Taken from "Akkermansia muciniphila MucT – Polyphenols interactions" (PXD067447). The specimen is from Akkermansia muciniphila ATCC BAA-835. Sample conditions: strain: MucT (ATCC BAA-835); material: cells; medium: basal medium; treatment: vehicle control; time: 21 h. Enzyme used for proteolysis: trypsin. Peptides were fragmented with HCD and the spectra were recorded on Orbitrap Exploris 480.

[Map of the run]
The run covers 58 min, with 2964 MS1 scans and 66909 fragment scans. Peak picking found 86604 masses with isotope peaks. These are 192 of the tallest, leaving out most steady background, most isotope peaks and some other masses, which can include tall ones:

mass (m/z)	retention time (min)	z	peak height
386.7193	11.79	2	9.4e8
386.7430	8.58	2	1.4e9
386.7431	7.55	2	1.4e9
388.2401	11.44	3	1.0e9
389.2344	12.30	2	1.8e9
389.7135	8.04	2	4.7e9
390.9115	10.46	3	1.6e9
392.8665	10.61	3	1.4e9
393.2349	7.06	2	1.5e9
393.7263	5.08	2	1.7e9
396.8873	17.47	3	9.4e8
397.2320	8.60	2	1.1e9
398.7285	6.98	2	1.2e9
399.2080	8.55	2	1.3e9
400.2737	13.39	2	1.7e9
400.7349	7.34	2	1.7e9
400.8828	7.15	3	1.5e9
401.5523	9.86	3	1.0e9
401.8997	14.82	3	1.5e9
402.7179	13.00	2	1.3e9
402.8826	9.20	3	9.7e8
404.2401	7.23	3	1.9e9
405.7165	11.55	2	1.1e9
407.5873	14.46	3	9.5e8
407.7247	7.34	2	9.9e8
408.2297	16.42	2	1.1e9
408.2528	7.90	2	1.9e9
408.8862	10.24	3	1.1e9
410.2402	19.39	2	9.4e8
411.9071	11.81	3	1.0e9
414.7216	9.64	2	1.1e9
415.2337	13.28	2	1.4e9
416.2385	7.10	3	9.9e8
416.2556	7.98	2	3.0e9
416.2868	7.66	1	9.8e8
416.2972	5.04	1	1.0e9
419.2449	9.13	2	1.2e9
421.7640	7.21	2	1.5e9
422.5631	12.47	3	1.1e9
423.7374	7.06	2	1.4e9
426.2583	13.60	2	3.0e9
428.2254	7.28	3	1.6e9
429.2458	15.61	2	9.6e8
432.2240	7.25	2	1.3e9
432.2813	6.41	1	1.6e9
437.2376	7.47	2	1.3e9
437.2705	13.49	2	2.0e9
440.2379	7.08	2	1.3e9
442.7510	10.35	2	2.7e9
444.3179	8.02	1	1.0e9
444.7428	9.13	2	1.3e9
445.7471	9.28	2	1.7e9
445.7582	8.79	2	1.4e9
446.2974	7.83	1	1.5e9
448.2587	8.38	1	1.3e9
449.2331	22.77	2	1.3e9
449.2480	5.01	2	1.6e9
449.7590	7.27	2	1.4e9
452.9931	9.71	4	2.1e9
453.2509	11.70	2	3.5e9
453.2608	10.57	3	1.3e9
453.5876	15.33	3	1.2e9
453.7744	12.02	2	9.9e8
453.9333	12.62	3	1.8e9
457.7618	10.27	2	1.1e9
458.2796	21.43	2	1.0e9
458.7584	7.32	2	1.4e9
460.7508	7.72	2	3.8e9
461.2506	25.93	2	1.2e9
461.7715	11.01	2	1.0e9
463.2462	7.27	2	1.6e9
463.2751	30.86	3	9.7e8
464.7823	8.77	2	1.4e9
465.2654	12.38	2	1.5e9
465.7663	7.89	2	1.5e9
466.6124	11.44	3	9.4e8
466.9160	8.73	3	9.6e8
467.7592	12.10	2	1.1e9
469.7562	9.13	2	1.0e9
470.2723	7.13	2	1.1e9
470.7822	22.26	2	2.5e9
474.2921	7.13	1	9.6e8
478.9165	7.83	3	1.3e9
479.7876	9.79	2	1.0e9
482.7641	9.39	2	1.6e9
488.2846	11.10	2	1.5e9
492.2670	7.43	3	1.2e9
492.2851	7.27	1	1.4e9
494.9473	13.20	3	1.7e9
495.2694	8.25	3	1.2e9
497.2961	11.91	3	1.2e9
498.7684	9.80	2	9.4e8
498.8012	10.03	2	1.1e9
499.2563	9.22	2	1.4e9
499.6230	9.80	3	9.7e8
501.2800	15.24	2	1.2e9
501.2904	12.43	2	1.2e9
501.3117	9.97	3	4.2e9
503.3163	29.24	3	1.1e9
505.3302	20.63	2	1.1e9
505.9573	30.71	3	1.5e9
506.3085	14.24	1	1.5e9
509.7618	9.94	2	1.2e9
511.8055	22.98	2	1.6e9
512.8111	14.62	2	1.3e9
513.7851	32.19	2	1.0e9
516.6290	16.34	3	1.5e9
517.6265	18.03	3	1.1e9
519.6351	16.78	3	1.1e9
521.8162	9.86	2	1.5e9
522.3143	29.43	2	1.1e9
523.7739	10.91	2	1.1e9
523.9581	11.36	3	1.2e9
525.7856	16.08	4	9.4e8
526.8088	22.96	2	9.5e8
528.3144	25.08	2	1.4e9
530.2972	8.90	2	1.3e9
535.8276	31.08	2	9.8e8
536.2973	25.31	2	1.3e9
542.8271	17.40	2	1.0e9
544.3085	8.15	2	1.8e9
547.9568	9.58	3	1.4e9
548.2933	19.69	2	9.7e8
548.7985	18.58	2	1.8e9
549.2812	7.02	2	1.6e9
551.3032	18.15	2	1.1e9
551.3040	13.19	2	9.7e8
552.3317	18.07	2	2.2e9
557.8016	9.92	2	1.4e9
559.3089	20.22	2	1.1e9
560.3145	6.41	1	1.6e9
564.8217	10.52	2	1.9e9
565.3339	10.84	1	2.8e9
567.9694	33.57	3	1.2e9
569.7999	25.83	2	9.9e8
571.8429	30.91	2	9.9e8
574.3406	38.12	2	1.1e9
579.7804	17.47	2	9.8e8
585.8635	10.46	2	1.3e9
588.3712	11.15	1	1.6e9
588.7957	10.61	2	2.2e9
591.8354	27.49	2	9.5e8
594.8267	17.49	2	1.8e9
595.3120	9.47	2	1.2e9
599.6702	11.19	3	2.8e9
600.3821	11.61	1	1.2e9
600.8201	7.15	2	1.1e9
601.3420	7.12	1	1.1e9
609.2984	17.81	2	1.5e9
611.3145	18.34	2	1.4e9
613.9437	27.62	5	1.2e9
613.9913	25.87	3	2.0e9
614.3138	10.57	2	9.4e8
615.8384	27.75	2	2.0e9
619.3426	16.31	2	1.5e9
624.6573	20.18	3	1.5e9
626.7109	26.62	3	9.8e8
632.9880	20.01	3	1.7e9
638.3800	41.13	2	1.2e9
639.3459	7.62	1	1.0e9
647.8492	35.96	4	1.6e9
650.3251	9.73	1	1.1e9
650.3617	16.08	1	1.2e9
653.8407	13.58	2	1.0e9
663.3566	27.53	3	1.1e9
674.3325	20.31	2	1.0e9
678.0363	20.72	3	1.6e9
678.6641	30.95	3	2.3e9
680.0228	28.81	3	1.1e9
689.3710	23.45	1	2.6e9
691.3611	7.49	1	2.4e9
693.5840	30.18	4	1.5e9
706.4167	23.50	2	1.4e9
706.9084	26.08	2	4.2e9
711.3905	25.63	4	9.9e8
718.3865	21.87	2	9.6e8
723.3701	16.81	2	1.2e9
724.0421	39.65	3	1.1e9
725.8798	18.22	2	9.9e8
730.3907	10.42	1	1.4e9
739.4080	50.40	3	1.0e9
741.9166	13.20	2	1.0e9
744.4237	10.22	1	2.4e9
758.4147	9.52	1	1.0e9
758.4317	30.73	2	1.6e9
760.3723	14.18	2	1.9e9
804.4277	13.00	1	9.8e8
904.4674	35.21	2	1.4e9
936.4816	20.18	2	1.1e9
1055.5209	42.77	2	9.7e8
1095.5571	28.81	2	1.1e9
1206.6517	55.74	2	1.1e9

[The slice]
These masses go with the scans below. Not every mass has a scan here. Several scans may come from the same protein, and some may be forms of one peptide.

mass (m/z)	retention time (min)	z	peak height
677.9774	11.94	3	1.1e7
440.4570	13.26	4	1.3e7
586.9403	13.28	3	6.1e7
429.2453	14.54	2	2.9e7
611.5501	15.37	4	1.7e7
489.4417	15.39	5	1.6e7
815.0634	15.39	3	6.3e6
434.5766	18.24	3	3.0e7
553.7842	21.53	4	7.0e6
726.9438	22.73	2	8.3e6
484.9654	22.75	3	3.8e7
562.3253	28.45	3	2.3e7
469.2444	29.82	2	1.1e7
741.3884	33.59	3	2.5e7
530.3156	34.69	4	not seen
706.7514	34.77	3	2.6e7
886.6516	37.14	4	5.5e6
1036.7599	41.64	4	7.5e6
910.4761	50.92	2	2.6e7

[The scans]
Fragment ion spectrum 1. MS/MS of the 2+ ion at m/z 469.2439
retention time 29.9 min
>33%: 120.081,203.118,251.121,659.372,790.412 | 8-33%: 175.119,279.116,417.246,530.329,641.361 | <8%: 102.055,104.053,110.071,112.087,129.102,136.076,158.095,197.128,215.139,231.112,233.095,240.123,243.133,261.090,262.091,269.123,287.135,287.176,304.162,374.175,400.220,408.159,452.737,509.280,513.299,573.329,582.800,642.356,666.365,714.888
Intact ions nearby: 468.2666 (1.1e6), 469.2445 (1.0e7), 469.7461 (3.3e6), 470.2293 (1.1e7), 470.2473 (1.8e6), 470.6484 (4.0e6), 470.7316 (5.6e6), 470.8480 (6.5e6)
Possible peptides: {"FMELLER": 0.99}
Peak assignments: 102.055 Imm-E, 104.053 Imm-M, 112.087 Imm-R-NH3, 120.081 Imm-F, 175.119 y1, 215.139 EL-CO internal, 233.095 ME-CO internal, 243.133 EL internal, 251.121 a2, 261.090 ME internal, 279.116 b2, 287.135 y2-NH3, 304.162 y2, 374.175 MEL internal, 400.220 y3-NH3, 408.159 b3, 417.246 y3, 513.299 y4-NH3, 530.329 y4, 641.361 y5-H2O, 659.372 y5, 790.412 y6

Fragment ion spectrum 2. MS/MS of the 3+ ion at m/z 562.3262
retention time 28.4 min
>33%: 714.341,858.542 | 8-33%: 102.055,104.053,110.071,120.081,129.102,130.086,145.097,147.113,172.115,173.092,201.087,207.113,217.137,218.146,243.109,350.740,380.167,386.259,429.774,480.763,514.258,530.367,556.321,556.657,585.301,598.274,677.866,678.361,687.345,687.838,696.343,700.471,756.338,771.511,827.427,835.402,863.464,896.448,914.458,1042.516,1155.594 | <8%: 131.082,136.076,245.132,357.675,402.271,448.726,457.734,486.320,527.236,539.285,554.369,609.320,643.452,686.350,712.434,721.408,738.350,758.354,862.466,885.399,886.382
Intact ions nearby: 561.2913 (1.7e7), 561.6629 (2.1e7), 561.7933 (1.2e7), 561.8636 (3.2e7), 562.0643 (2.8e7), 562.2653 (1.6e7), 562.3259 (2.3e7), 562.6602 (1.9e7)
Possible peptides: {"EREVAEISAGLKALAK": 0.99}
Peak assignments: 102.055 a1, 129.102 y1-H2O, 130.086 y1-NH3, 147.113 y1, 173.092 AE-CO internal, 201.087 AE internal, 350.740 y7++, 357.675 b6++, 386.259 y8++, 402.271 y4, 429.774 y9++, 448.726 b8-H2O++, 457.734 b8++, 486.320 y10++, 514.258 b4, 530.367 y5, 556.321 parent-H2O+++, 556.657 parent-H2O+++ isotope, 585.301 b5, 643.452 y6, 677.866 b13++, 686.350 a6, 700.471 y7, 714.341 b6, 771.511 y8, 827.427 b7, 858.542 y9, 896.448 b8-H2O, 914.458 b8, 1042.516 b10, 1155.594 b11
Likely interfering peptide: MLSFFEKHPVSSPMTAEEGTAFHHS [z=5] - 243.109 y2, 245.132 b2, 380.167 y3, 527.236 y4, 598.274 y5, 756.338 y7

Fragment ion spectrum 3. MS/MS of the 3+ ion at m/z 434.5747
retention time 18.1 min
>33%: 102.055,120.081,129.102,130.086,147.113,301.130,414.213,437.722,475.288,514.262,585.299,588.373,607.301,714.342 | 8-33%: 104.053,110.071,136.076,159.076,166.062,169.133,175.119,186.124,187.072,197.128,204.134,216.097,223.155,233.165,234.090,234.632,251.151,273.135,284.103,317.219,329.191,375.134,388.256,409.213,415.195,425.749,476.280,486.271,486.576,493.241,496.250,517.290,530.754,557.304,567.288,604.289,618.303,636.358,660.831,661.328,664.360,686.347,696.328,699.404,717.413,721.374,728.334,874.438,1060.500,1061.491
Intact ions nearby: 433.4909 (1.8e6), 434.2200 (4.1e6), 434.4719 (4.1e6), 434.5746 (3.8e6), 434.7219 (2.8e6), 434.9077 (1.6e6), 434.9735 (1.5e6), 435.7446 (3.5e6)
Against scan 2, the neutral mass is about 383.25 Da lighter. The peaks in common include that scan's b4, b5, b6 and y1. Moved by the same mass: scan 2's y7 to 317.219 (y3 here), y8 to 388.256 (y4 here), y9 to 475.288 (y5 here).
Possible peptides: {"EREVAEISAGLK": 0.99}
Peak assignments: 102.055 a1, 129.102 y1-H2O, 130.086 y1-NH3, 147.113 y1, 159.076 SA internal, 216.097 SAG internal, 317.219 y3, 388.256 y4, 414.213 b7++, 415.195 b3, 475.288 y5, 496.250 b4-H2O, 514.262 b4, 557.304 a5, 567.288 b5-H2O, 585.299 b5, 588.373 y6, 686.347 a6, 696.328 b6-H2O, 699.404 y7-H2O, 714.342 b6, 717.413 y7

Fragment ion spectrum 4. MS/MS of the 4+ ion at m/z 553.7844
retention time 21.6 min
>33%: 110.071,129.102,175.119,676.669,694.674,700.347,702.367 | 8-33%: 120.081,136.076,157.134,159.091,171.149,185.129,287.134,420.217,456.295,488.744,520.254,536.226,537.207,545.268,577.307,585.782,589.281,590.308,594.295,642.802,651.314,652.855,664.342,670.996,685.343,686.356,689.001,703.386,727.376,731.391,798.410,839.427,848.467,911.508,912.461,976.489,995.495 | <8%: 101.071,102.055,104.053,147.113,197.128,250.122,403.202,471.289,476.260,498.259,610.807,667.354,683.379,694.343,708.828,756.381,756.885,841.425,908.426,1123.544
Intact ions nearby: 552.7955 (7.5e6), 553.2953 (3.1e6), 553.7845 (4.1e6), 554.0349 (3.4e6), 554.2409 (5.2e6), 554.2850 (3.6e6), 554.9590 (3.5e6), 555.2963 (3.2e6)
Possible peptides: {"IALRINDDNPNHHLWNNR": 0.99}
Peak assignments: 110.071 Imm-H, 157.134 a2, 159.091 Imm-W, 175.119 y1, 185.129 b2, 403.202 y3, 420.217 y6++, 488.744 y7++, 585.782 y9-NH3++, 589.281 y4, 594.295 y9++, 642.802 y10-NH3++, 651.314 y10++, 676.669 y16+++, 685.343 y5-NH3, 700.347 y17+++, 702.367 y5, 708.828 y11++, 839.427 y6, 976.489 y7

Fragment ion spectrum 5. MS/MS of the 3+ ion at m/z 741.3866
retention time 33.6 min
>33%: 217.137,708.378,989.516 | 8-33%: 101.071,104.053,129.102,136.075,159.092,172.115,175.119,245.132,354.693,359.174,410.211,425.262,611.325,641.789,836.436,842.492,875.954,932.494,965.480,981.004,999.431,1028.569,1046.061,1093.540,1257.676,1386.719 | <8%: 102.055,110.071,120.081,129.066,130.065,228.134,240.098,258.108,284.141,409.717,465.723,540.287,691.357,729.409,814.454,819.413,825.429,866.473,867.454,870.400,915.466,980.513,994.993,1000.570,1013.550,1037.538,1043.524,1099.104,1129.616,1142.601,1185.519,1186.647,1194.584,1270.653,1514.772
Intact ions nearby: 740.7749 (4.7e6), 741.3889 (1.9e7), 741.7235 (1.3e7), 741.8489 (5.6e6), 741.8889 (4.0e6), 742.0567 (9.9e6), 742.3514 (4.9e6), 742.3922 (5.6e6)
Possible peptides: {"MINITRLWTGAEQPADHLR": 0.99}
Peak assignments: 101.071 Imm-Q, 102.055 Imm-E, 104.053 Imm-M, 110.071 Imm-H, 129.066 GA internal, 159.092 Imm-W, 175.119 y1, 217.137 a2, 228.134 IN internal, 240.098 EQ-H2O internal, 245.132 b2, 258.108 EQ internal, 354.693 y6++, 359.174 b3, 409.717 y7-H2O++, 410.211 y7-NH3++, 425.262 y3, 540.287 y4, 611.325 y5, 691.357 y6-NH3, 708.378 y6, 729.409 b6, 819.413 y7-NH3, 825.429 y14++, 836.436 y7, 842.492 b7, 875.954 y15++, 932.494 y16++, 965.480 y8, 980.513 y17-H2O++, 981.004 y17-NH3++, 989.516 y17++, 1000.570 a8, 1028.569 b8, 1037.538 y18-NH3++, 1046.061 y18++, 1093.540 y10, 1129.616 b9, 1186.647 b10, 1194.584 y11, 1257.676 b11, 1386.719 b12, 1514.772 b13

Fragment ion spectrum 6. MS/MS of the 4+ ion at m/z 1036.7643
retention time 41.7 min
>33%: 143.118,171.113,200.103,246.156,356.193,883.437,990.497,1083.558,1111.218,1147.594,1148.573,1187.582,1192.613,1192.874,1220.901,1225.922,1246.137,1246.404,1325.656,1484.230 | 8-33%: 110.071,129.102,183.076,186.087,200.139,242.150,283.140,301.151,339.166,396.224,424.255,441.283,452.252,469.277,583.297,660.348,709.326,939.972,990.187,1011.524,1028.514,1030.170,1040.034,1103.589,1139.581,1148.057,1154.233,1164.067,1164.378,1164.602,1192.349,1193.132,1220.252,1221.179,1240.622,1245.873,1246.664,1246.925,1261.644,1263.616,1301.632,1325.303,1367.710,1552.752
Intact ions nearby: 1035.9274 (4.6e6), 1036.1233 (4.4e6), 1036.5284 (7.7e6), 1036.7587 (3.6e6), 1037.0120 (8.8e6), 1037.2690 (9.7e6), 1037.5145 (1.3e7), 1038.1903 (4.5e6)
Possible peptides: {"GIANIDTQGAVHPDQFWQSVTLGNVKSDRFSDLWDAR": 0.99}
Peak assignments: 110.071 Imm-H, 143.118 a2, 171.113 b2, 186.087 AN internal, 242.150 b3, 246.156 y2, 339.166 b4-NH3, 356.193 b4, 441.283 a5, 452.252 b5-NH3, 469.277 b5, 583.297 y9++, 660.348 y5, 883.437 y15++, 939.972 y16++, 990.497 y17++, 1040.034 y18++, 1083.558 y19++, 1111.218 y29+++, 1147.594 y20++, 1187.582 y31+++, 1225.922 y32+++, 1240.622 y21++, 1263.616 y33+++, 1301.632 y34+++, 1325.303 y35+++, 1484.230 y25++, 1552.752 y26++

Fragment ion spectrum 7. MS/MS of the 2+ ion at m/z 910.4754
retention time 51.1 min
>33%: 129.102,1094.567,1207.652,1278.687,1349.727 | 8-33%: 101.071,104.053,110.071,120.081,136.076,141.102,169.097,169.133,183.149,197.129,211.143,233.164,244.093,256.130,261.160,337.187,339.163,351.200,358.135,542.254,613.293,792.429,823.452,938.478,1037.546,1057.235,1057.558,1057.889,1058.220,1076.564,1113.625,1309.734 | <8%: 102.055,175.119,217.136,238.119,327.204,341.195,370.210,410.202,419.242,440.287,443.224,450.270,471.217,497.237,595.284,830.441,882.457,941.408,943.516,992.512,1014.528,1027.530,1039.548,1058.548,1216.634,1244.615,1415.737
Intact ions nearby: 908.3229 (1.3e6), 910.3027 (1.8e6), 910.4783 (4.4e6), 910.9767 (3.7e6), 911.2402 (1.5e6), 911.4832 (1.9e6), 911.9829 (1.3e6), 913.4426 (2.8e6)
Possible peptides: {"DQGGLAAIGVDYLQLMR": 0.99}
Peak assignments: 101.071 Imm-Q, 104.053 Imm-M, 136.076 Imm-Y, 175.119 y1, 244.093 b2, 358.135 b4, 419.242 y3, 443.224 a5, 471.217 b5, 542.254 b6, 595.284 b7-H2O, 613.293 b7, 823.452 y6, 882.457 b10, 938.478 y7, 1037.546 y8, 1076.564 y9-H2O, 1094.567 y9, 1207.652 y10, 1278.687 y11, 1349.727 y12

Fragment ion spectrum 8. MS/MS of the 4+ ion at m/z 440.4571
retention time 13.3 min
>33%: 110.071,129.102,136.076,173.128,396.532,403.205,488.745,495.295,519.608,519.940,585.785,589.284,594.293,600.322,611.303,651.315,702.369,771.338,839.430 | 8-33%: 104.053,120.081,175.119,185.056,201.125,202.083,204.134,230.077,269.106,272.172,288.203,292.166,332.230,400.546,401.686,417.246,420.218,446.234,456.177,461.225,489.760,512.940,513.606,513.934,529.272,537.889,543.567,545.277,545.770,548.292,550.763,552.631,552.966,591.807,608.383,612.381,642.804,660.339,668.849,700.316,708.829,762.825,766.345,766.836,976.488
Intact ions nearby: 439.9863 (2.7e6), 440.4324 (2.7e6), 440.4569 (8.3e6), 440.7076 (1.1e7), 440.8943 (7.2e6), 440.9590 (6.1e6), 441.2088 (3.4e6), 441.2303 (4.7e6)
Relative to scan 4, the neutral mass is about 453.31 Da lighter. Recurring here: that scan's y5, y6, y6++, y7, y7++, y9++, y10++ and y11++.
Possible peptides: {"INDDNPNHHLWNNR": 0.99}
Peak assignments: 110.071 Imm-H, 175.119 y1, 396.532 y9+++, 403.205 y3, 420.218 y6++, 488.745 y7++, 545.770 y8++, 585.785 y9-NH3++, 589.284 y4, 594.293 y9++, 642.804 y10-NH3++, 651.315 y10++, 700.316 y11-NH3++, 702.369 y5, 708.829 y11++, 766.345 y12++, 839.430 y6, 976.488 y7

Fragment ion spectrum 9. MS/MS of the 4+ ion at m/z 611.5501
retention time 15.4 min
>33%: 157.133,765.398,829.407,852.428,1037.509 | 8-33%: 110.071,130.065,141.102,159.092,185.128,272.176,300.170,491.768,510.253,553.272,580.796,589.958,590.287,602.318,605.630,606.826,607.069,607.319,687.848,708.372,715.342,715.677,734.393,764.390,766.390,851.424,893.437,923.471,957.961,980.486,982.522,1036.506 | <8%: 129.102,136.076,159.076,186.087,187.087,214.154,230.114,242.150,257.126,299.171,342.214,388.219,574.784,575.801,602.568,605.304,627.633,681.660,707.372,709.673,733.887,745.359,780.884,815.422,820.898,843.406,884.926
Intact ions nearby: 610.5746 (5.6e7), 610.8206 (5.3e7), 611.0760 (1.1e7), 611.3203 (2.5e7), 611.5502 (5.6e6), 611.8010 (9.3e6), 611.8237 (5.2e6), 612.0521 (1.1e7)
Possible peptides: {"LWTGAEQPADHLRYGQGHGHGR": 0.90}
Peak assignments: 110.071 Imm-H, 136.076 Imm-Y, 159.092 Imm-W, 230.114 TGA internal, 272.176 a2, 300.170 b2, 553.272 y15+++, 627.633 b17+++, 681.660 y19+++, 687.848 y12++, 715.342 y20+++, 715.677 y20+++ isotope, 745.359 y13++, 780.884 y14++, 820.898 y15-NH3++, 829.407 y15++, 884.926 y16-NH3++, 893.437 y16++, 957.961 y17++
Likely interfering peptide: ALGGASGGYVSGPK [z=2] - 185.128 b2, 242.150 b3, 299.171 b4, 388.219 y4, 707.372 y7, 764.390 y8, 851.424 y9, 1036.506 y12

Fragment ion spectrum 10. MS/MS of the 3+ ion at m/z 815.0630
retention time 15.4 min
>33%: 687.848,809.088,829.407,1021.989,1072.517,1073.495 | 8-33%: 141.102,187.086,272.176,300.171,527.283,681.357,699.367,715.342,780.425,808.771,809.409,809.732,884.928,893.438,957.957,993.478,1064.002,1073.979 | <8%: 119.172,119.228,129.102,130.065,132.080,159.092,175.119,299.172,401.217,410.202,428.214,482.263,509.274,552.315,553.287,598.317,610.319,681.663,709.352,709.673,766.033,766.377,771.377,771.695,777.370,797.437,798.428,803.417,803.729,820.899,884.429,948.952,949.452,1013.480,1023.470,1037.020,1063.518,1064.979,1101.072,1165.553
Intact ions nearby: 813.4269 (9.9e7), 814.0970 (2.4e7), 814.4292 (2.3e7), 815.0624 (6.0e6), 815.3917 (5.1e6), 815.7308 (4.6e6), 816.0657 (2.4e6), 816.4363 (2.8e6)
Same neutral mass as scan 9, at another charge and at about the same time. Shared peaks include that scan's b2, y12++, y15++, y16++, y17++, y19+++ and y20+++.
Possible peptides: {"LWTGAEQPADHLRYGQGHGHGR": 0.90}
Peak assignments: 159.092 Imm-W, 175.119 y1, 272.176 a2, 300.171 b2, 401.217 b3, 681.663 y19+++, 687.848 y12++, 715.342 y20+++, 777.370 y21+++, 820.899 y15-NH3++, 829.407 y15++, 884.429 y16-H2O++, 884.928 y16-NH3++, 893.438 y16++, 948.952 y17-H2O++, 949.452 y17-NH3++, 957.957 y17++, 993.478 y18++, 1013.480 y19-NH3++, 1021.989 y19++, 1064.002 y20-NH3++, 1072.517 y20++, 1165.553 y21++

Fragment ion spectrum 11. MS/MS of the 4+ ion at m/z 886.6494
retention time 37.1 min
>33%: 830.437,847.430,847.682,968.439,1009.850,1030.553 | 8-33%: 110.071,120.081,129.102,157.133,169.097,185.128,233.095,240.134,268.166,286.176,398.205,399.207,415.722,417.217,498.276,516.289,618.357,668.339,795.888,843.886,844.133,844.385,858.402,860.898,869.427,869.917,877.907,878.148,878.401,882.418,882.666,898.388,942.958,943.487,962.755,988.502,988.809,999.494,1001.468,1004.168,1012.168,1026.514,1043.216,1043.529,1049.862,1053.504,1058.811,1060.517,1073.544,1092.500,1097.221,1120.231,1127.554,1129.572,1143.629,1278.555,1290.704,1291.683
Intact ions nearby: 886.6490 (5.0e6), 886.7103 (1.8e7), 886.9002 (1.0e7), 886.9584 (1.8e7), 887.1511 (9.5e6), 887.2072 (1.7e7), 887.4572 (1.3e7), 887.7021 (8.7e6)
Possible peptides: {"NGPTGDVPLHFEAELMRFSTREADEHDQESE": 0.60}
Peak assignments: 110.071 Imm-H, 120.081 Imm-F, 843.886 y29++++, 844.133 y29++++ isotope, 844.385 y29++++ 2nd isotope, 898.388 y22+++, 968.439 y24+++, 988.502 b10, 1001.468 y25+++, 1058.811 y27+++, 1092.500 y28+++, 1278.555 y21++
Likely interfering peptide: ALTMVPAGKIHDKEEANWNFFLSLPDVDRTK [z=4] - 185.128 b2, 286.176 b3, 417.217 b4, 516.289 b5, 618.357 y5, 830.437 y7, 1030.553 y9, 1290.704 y11

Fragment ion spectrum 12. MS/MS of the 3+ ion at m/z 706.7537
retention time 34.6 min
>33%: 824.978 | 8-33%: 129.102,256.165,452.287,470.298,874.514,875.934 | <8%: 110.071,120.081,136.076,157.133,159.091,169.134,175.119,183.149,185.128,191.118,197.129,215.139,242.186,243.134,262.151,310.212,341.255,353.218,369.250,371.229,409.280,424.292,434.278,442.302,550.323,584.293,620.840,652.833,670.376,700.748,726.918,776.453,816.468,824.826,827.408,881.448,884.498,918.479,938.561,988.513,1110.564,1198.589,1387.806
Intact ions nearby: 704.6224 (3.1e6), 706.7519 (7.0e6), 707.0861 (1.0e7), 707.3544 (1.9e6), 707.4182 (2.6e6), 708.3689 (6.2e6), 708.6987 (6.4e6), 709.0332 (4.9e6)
Possible peptides: {"ELKVPVIVLAQLNRGPESR": 0.99}
Peak assignments: 169.134 VP-CO internal, 175.119 y1, 197.129 VP internal, 215.139 a2, 242.186 LK internal, 243.134 b2, 262.151 y2, 310.212 PVI internal, 341.255 LKV internal, 353.218 b3-H2O, 371.229 b3, 409.280 VPVI internal, 424.292 KVPV internal, 442.302 a4, 452.287 b4-H2O, 470.298 b4, 550.323 b5-NH3, 620.840 y11++, 670.376 y12++, 700.748 parent-H2O+++, 726.918 y13++, 776.453 y14++, 816.468 y15-NH3++, 824.978 y15++, 874.514 y16++, 938.561 y17++, 1110.564 y10-NH3
Likely interfering peptide: ALALPPGMAVCTLSQKAYER [z=3] - 185.128 b2, 256.165 b3, 369.250 b4, 881.448 y7, 1198.589 y10

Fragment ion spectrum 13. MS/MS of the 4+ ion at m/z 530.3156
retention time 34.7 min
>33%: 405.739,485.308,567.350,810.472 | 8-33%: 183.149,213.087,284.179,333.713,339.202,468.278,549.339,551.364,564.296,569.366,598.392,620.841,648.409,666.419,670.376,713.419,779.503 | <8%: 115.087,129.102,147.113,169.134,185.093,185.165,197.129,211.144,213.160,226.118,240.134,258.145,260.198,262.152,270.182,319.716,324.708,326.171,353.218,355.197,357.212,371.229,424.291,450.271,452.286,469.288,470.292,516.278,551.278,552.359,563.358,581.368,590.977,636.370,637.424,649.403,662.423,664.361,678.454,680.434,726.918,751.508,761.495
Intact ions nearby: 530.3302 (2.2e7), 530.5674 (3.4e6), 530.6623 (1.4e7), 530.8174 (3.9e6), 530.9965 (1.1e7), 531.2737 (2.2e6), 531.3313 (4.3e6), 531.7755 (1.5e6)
Same neutral mass as scan 12, at another charge and at about the same time. Shared peaks include that scan's b3, b4, y2, y11++, y12++ and y13++.
Possible peptides: {"ELKVPVIVLAQLNRGPESR": 0.90}
Peak assignments: 262.152 y2, 284.179 b5++, 324.708 b6-H2O++, 333.713 b6++, 353.218 b3-H2O, 371.229 b3, 424.291 KVPV internal, 452.286 b4-H2O, 470.292 b4, 549.339 b5-H2O, 564.296 y10++, 567.350 b5, 620.841 y11++, 648.409 b6-H2O, 666.419 b6, 670.376 y12++, 726.918 y13++, 751.508 a7, 761.495 b7-H2O, 779.503 b7
Likely interfering peptide: EKIVVPIPDIPQLK [z=3] - 147.113 y1, 258.145 b2, 260.198 y2, 485.308 y4, 569.366 b5, 598.392 y5, 713.419 y6, 810.472 y7

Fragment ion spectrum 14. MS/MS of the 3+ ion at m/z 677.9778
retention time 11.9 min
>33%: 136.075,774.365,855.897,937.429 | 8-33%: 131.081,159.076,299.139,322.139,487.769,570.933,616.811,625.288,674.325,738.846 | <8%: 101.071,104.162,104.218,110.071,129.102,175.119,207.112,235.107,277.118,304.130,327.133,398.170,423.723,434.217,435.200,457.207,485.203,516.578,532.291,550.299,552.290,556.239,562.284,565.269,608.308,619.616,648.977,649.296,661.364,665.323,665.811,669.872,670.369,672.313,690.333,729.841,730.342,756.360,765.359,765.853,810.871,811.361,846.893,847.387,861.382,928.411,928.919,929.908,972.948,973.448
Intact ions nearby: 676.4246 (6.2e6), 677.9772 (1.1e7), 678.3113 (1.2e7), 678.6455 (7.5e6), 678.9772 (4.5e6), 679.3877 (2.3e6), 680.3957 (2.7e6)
Possible peptides: {"SAYYAEDEEKRQQMAGR": 0.99}
Peak assignments: 101.071 Imm-Q, 131.081 a2, 136.075 Imm-Y, 159.076 b2, 175.119 y1, 207.112 AY-CO internal, 235.107 AY internal, 299.139 YY-CO internal, 304.130 b3-H2O, 322.139 b3, 327.133 YY internal, 398.170 AYY internal, 423.723 y7++, 434.217 y4, 457.207 a4, 485.203 b4, 487.769 y8++, 552.290 y9++, 556.239 b5, 570.933 y14+++, 616.811 y10++, 625.288 y15+++, 665.323 y11-H2O++, 665.811 y11-NH3++, 674.325 y11++, 690.333 y6, 729.841 y12-H2O++, 730.342 y12-H2O++ isotope, 738.846 y12++, 765.359 y13-H2O++, 765.853 y13-NH3++, 774.365 y13++, 846.893 y14-H2O++, 847.387 y14-NH3++, 855.897 y14++, 928.919 y15-NH3++, 937.429 y15++, 972.948 y16++, 973.448 y16++ isotope

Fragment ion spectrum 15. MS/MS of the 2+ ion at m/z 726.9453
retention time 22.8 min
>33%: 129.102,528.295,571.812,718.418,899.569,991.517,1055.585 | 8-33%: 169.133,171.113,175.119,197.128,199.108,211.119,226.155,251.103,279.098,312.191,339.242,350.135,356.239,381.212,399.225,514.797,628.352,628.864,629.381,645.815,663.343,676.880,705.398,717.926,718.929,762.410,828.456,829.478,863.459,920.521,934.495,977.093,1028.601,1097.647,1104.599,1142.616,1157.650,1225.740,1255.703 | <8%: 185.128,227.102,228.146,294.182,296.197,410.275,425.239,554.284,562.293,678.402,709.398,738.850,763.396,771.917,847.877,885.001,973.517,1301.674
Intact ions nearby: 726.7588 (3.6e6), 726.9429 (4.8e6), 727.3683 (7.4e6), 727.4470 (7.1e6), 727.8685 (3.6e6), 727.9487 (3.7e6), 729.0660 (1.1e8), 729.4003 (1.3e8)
Possible peptides: {"ARKPIVVWNITR": 0.90}
Peak assignments: 175.119 y1, 211.119 b2-NH3, 228.146 b2, 356.239 b3, 1097.647 y9, 1225.740 y10
Likely interfering peptide: DYALGATVTASQTR [z=2] - 279.098 b2, 350.135 b3, 562.293 y5, 663.343 y6, 762.410 y7, 863.459 y8, 934.495 y9, 991.517 y10, 1104.599 y11

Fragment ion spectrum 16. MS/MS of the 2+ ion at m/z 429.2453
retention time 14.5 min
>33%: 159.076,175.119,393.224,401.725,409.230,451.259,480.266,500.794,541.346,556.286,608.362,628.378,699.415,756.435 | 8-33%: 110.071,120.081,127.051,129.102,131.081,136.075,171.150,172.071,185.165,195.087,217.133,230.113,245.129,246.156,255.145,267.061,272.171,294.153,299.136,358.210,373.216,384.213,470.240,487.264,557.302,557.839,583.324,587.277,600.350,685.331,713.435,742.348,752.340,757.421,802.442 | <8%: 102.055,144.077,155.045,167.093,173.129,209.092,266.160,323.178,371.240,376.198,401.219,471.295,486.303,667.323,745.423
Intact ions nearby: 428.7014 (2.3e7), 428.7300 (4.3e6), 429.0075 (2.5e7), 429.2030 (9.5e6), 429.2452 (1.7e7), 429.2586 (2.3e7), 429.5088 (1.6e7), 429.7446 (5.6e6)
Possible peptides: {"TGASLGVPR": 0.99}
Peak assignments: 131.081 a2, 159.076 b2, 175.119 y1, 230.113 b3, 255.145 y2-NH3, 272.171 y2, 299.136 b4-H2O, 371.240 y3, 541.346 y5, 628.378 y6, 699.415 y7, 756.435 y8
Likely interfering peptide: NKPFLLVVGHKAPHR [z=4] - 409.230 y3, 480.266 y4, 487.264 b4, 600.350 b5, 608.362 y5, 713.435 b6, 745.423 y6, 802.442 y7

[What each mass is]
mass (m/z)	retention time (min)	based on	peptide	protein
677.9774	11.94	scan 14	SAYYAEDEEKRQQMAGR	Replicative DNA helicase (B2UNF3)
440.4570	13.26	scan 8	INDDNPNHHLWNNR	Uncharacterized protein (B2URC8)
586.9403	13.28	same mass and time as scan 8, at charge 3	INDDNPNHHLWNNR	Uncharacterized protein (B2URC8)
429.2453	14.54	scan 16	TGASLGVPR	Replicative DNA helicase (B2UNF3)
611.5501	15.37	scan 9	LWTGAEQPADHLRYGQGHGHGR	Pre-heme d1 synthase (B2UQ90)
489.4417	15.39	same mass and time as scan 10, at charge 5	LWTGAEQPADHLRYGQGHGHGR	Pre-heme d1 synthase (B2UQ90)
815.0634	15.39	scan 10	LWTGAEQPADHLRYGQGHGHGR	Pre-heme d1 synthase (B2UQ90)
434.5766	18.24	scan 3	EREVAEISAGLK	Replicative DNA helicase (B2UNF3)
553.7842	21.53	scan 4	IALRINDDNPNHHLWNNR	Uncharacterized protein (B2URC8)
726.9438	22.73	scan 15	ARKPIVVWNITR	Pre-heme d1 synthase (B2UQ90)
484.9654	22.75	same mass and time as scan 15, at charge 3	ARKPIVVWNITR	Pre-heme d1 synthase (B2UQ90)
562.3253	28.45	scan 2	EREVAEISAGLKALAK	Replicative DNA helicase (B2UNF3)
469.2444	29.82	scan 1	FMELLER	Pre-heme d1 synthase (B2UQ90)
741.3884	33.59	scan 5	MINITRLWTGAEQPADHLR	Pre-heme d1 synthase (B2UQ90)
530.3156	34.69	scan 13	ELKVPVIVLAQLNRGPESR	Replicative DNA helicase (B2UNF3)
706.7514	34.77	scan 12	ELKVPVIVLAQLNRGPESR	Replicative DNA helicase (B2UNF3)
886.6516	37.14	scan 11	NGPTGDVPLHFEAELMRFSTREADEHDQESE (uncertain)	Replicative DNA helicase (B2UNF3), if the peptide is right
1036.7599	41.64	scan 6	GIANIDTQGAVHPDQFWQSVTLGNVKSDRFSDLWDAR	Pre-heme d1 synthase (B2UQ90)
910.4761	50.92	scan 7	DQGGLAAIGVDYLQLMR	Replicative DNA helicase (B2UNF3)

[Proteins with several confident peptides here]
- Scans 1, 5, 6, 9, 10 and 15: 5 peptides of Pre-heme d1 synthase (Amuc_0791, B2UQ90). These scans cover residues 1-28, 44-55, 110-116 and 305-341 of its 415 residues.
- Scans 2, 3, 7, 12, 13, 14 and 16: 6 peptides of Replicative DNA helicase (Amuc_0427, B2UNF3). These scans cover residues 335-351, 362-405 and 428-444 of its 484 residues. Scan 11 may belong here too.
- Scans 4 and 8: 2 peptides of Uncharacterized protein (Amuc_1188, B2URC8). These scans cover residues 7-24 of its 74 residues.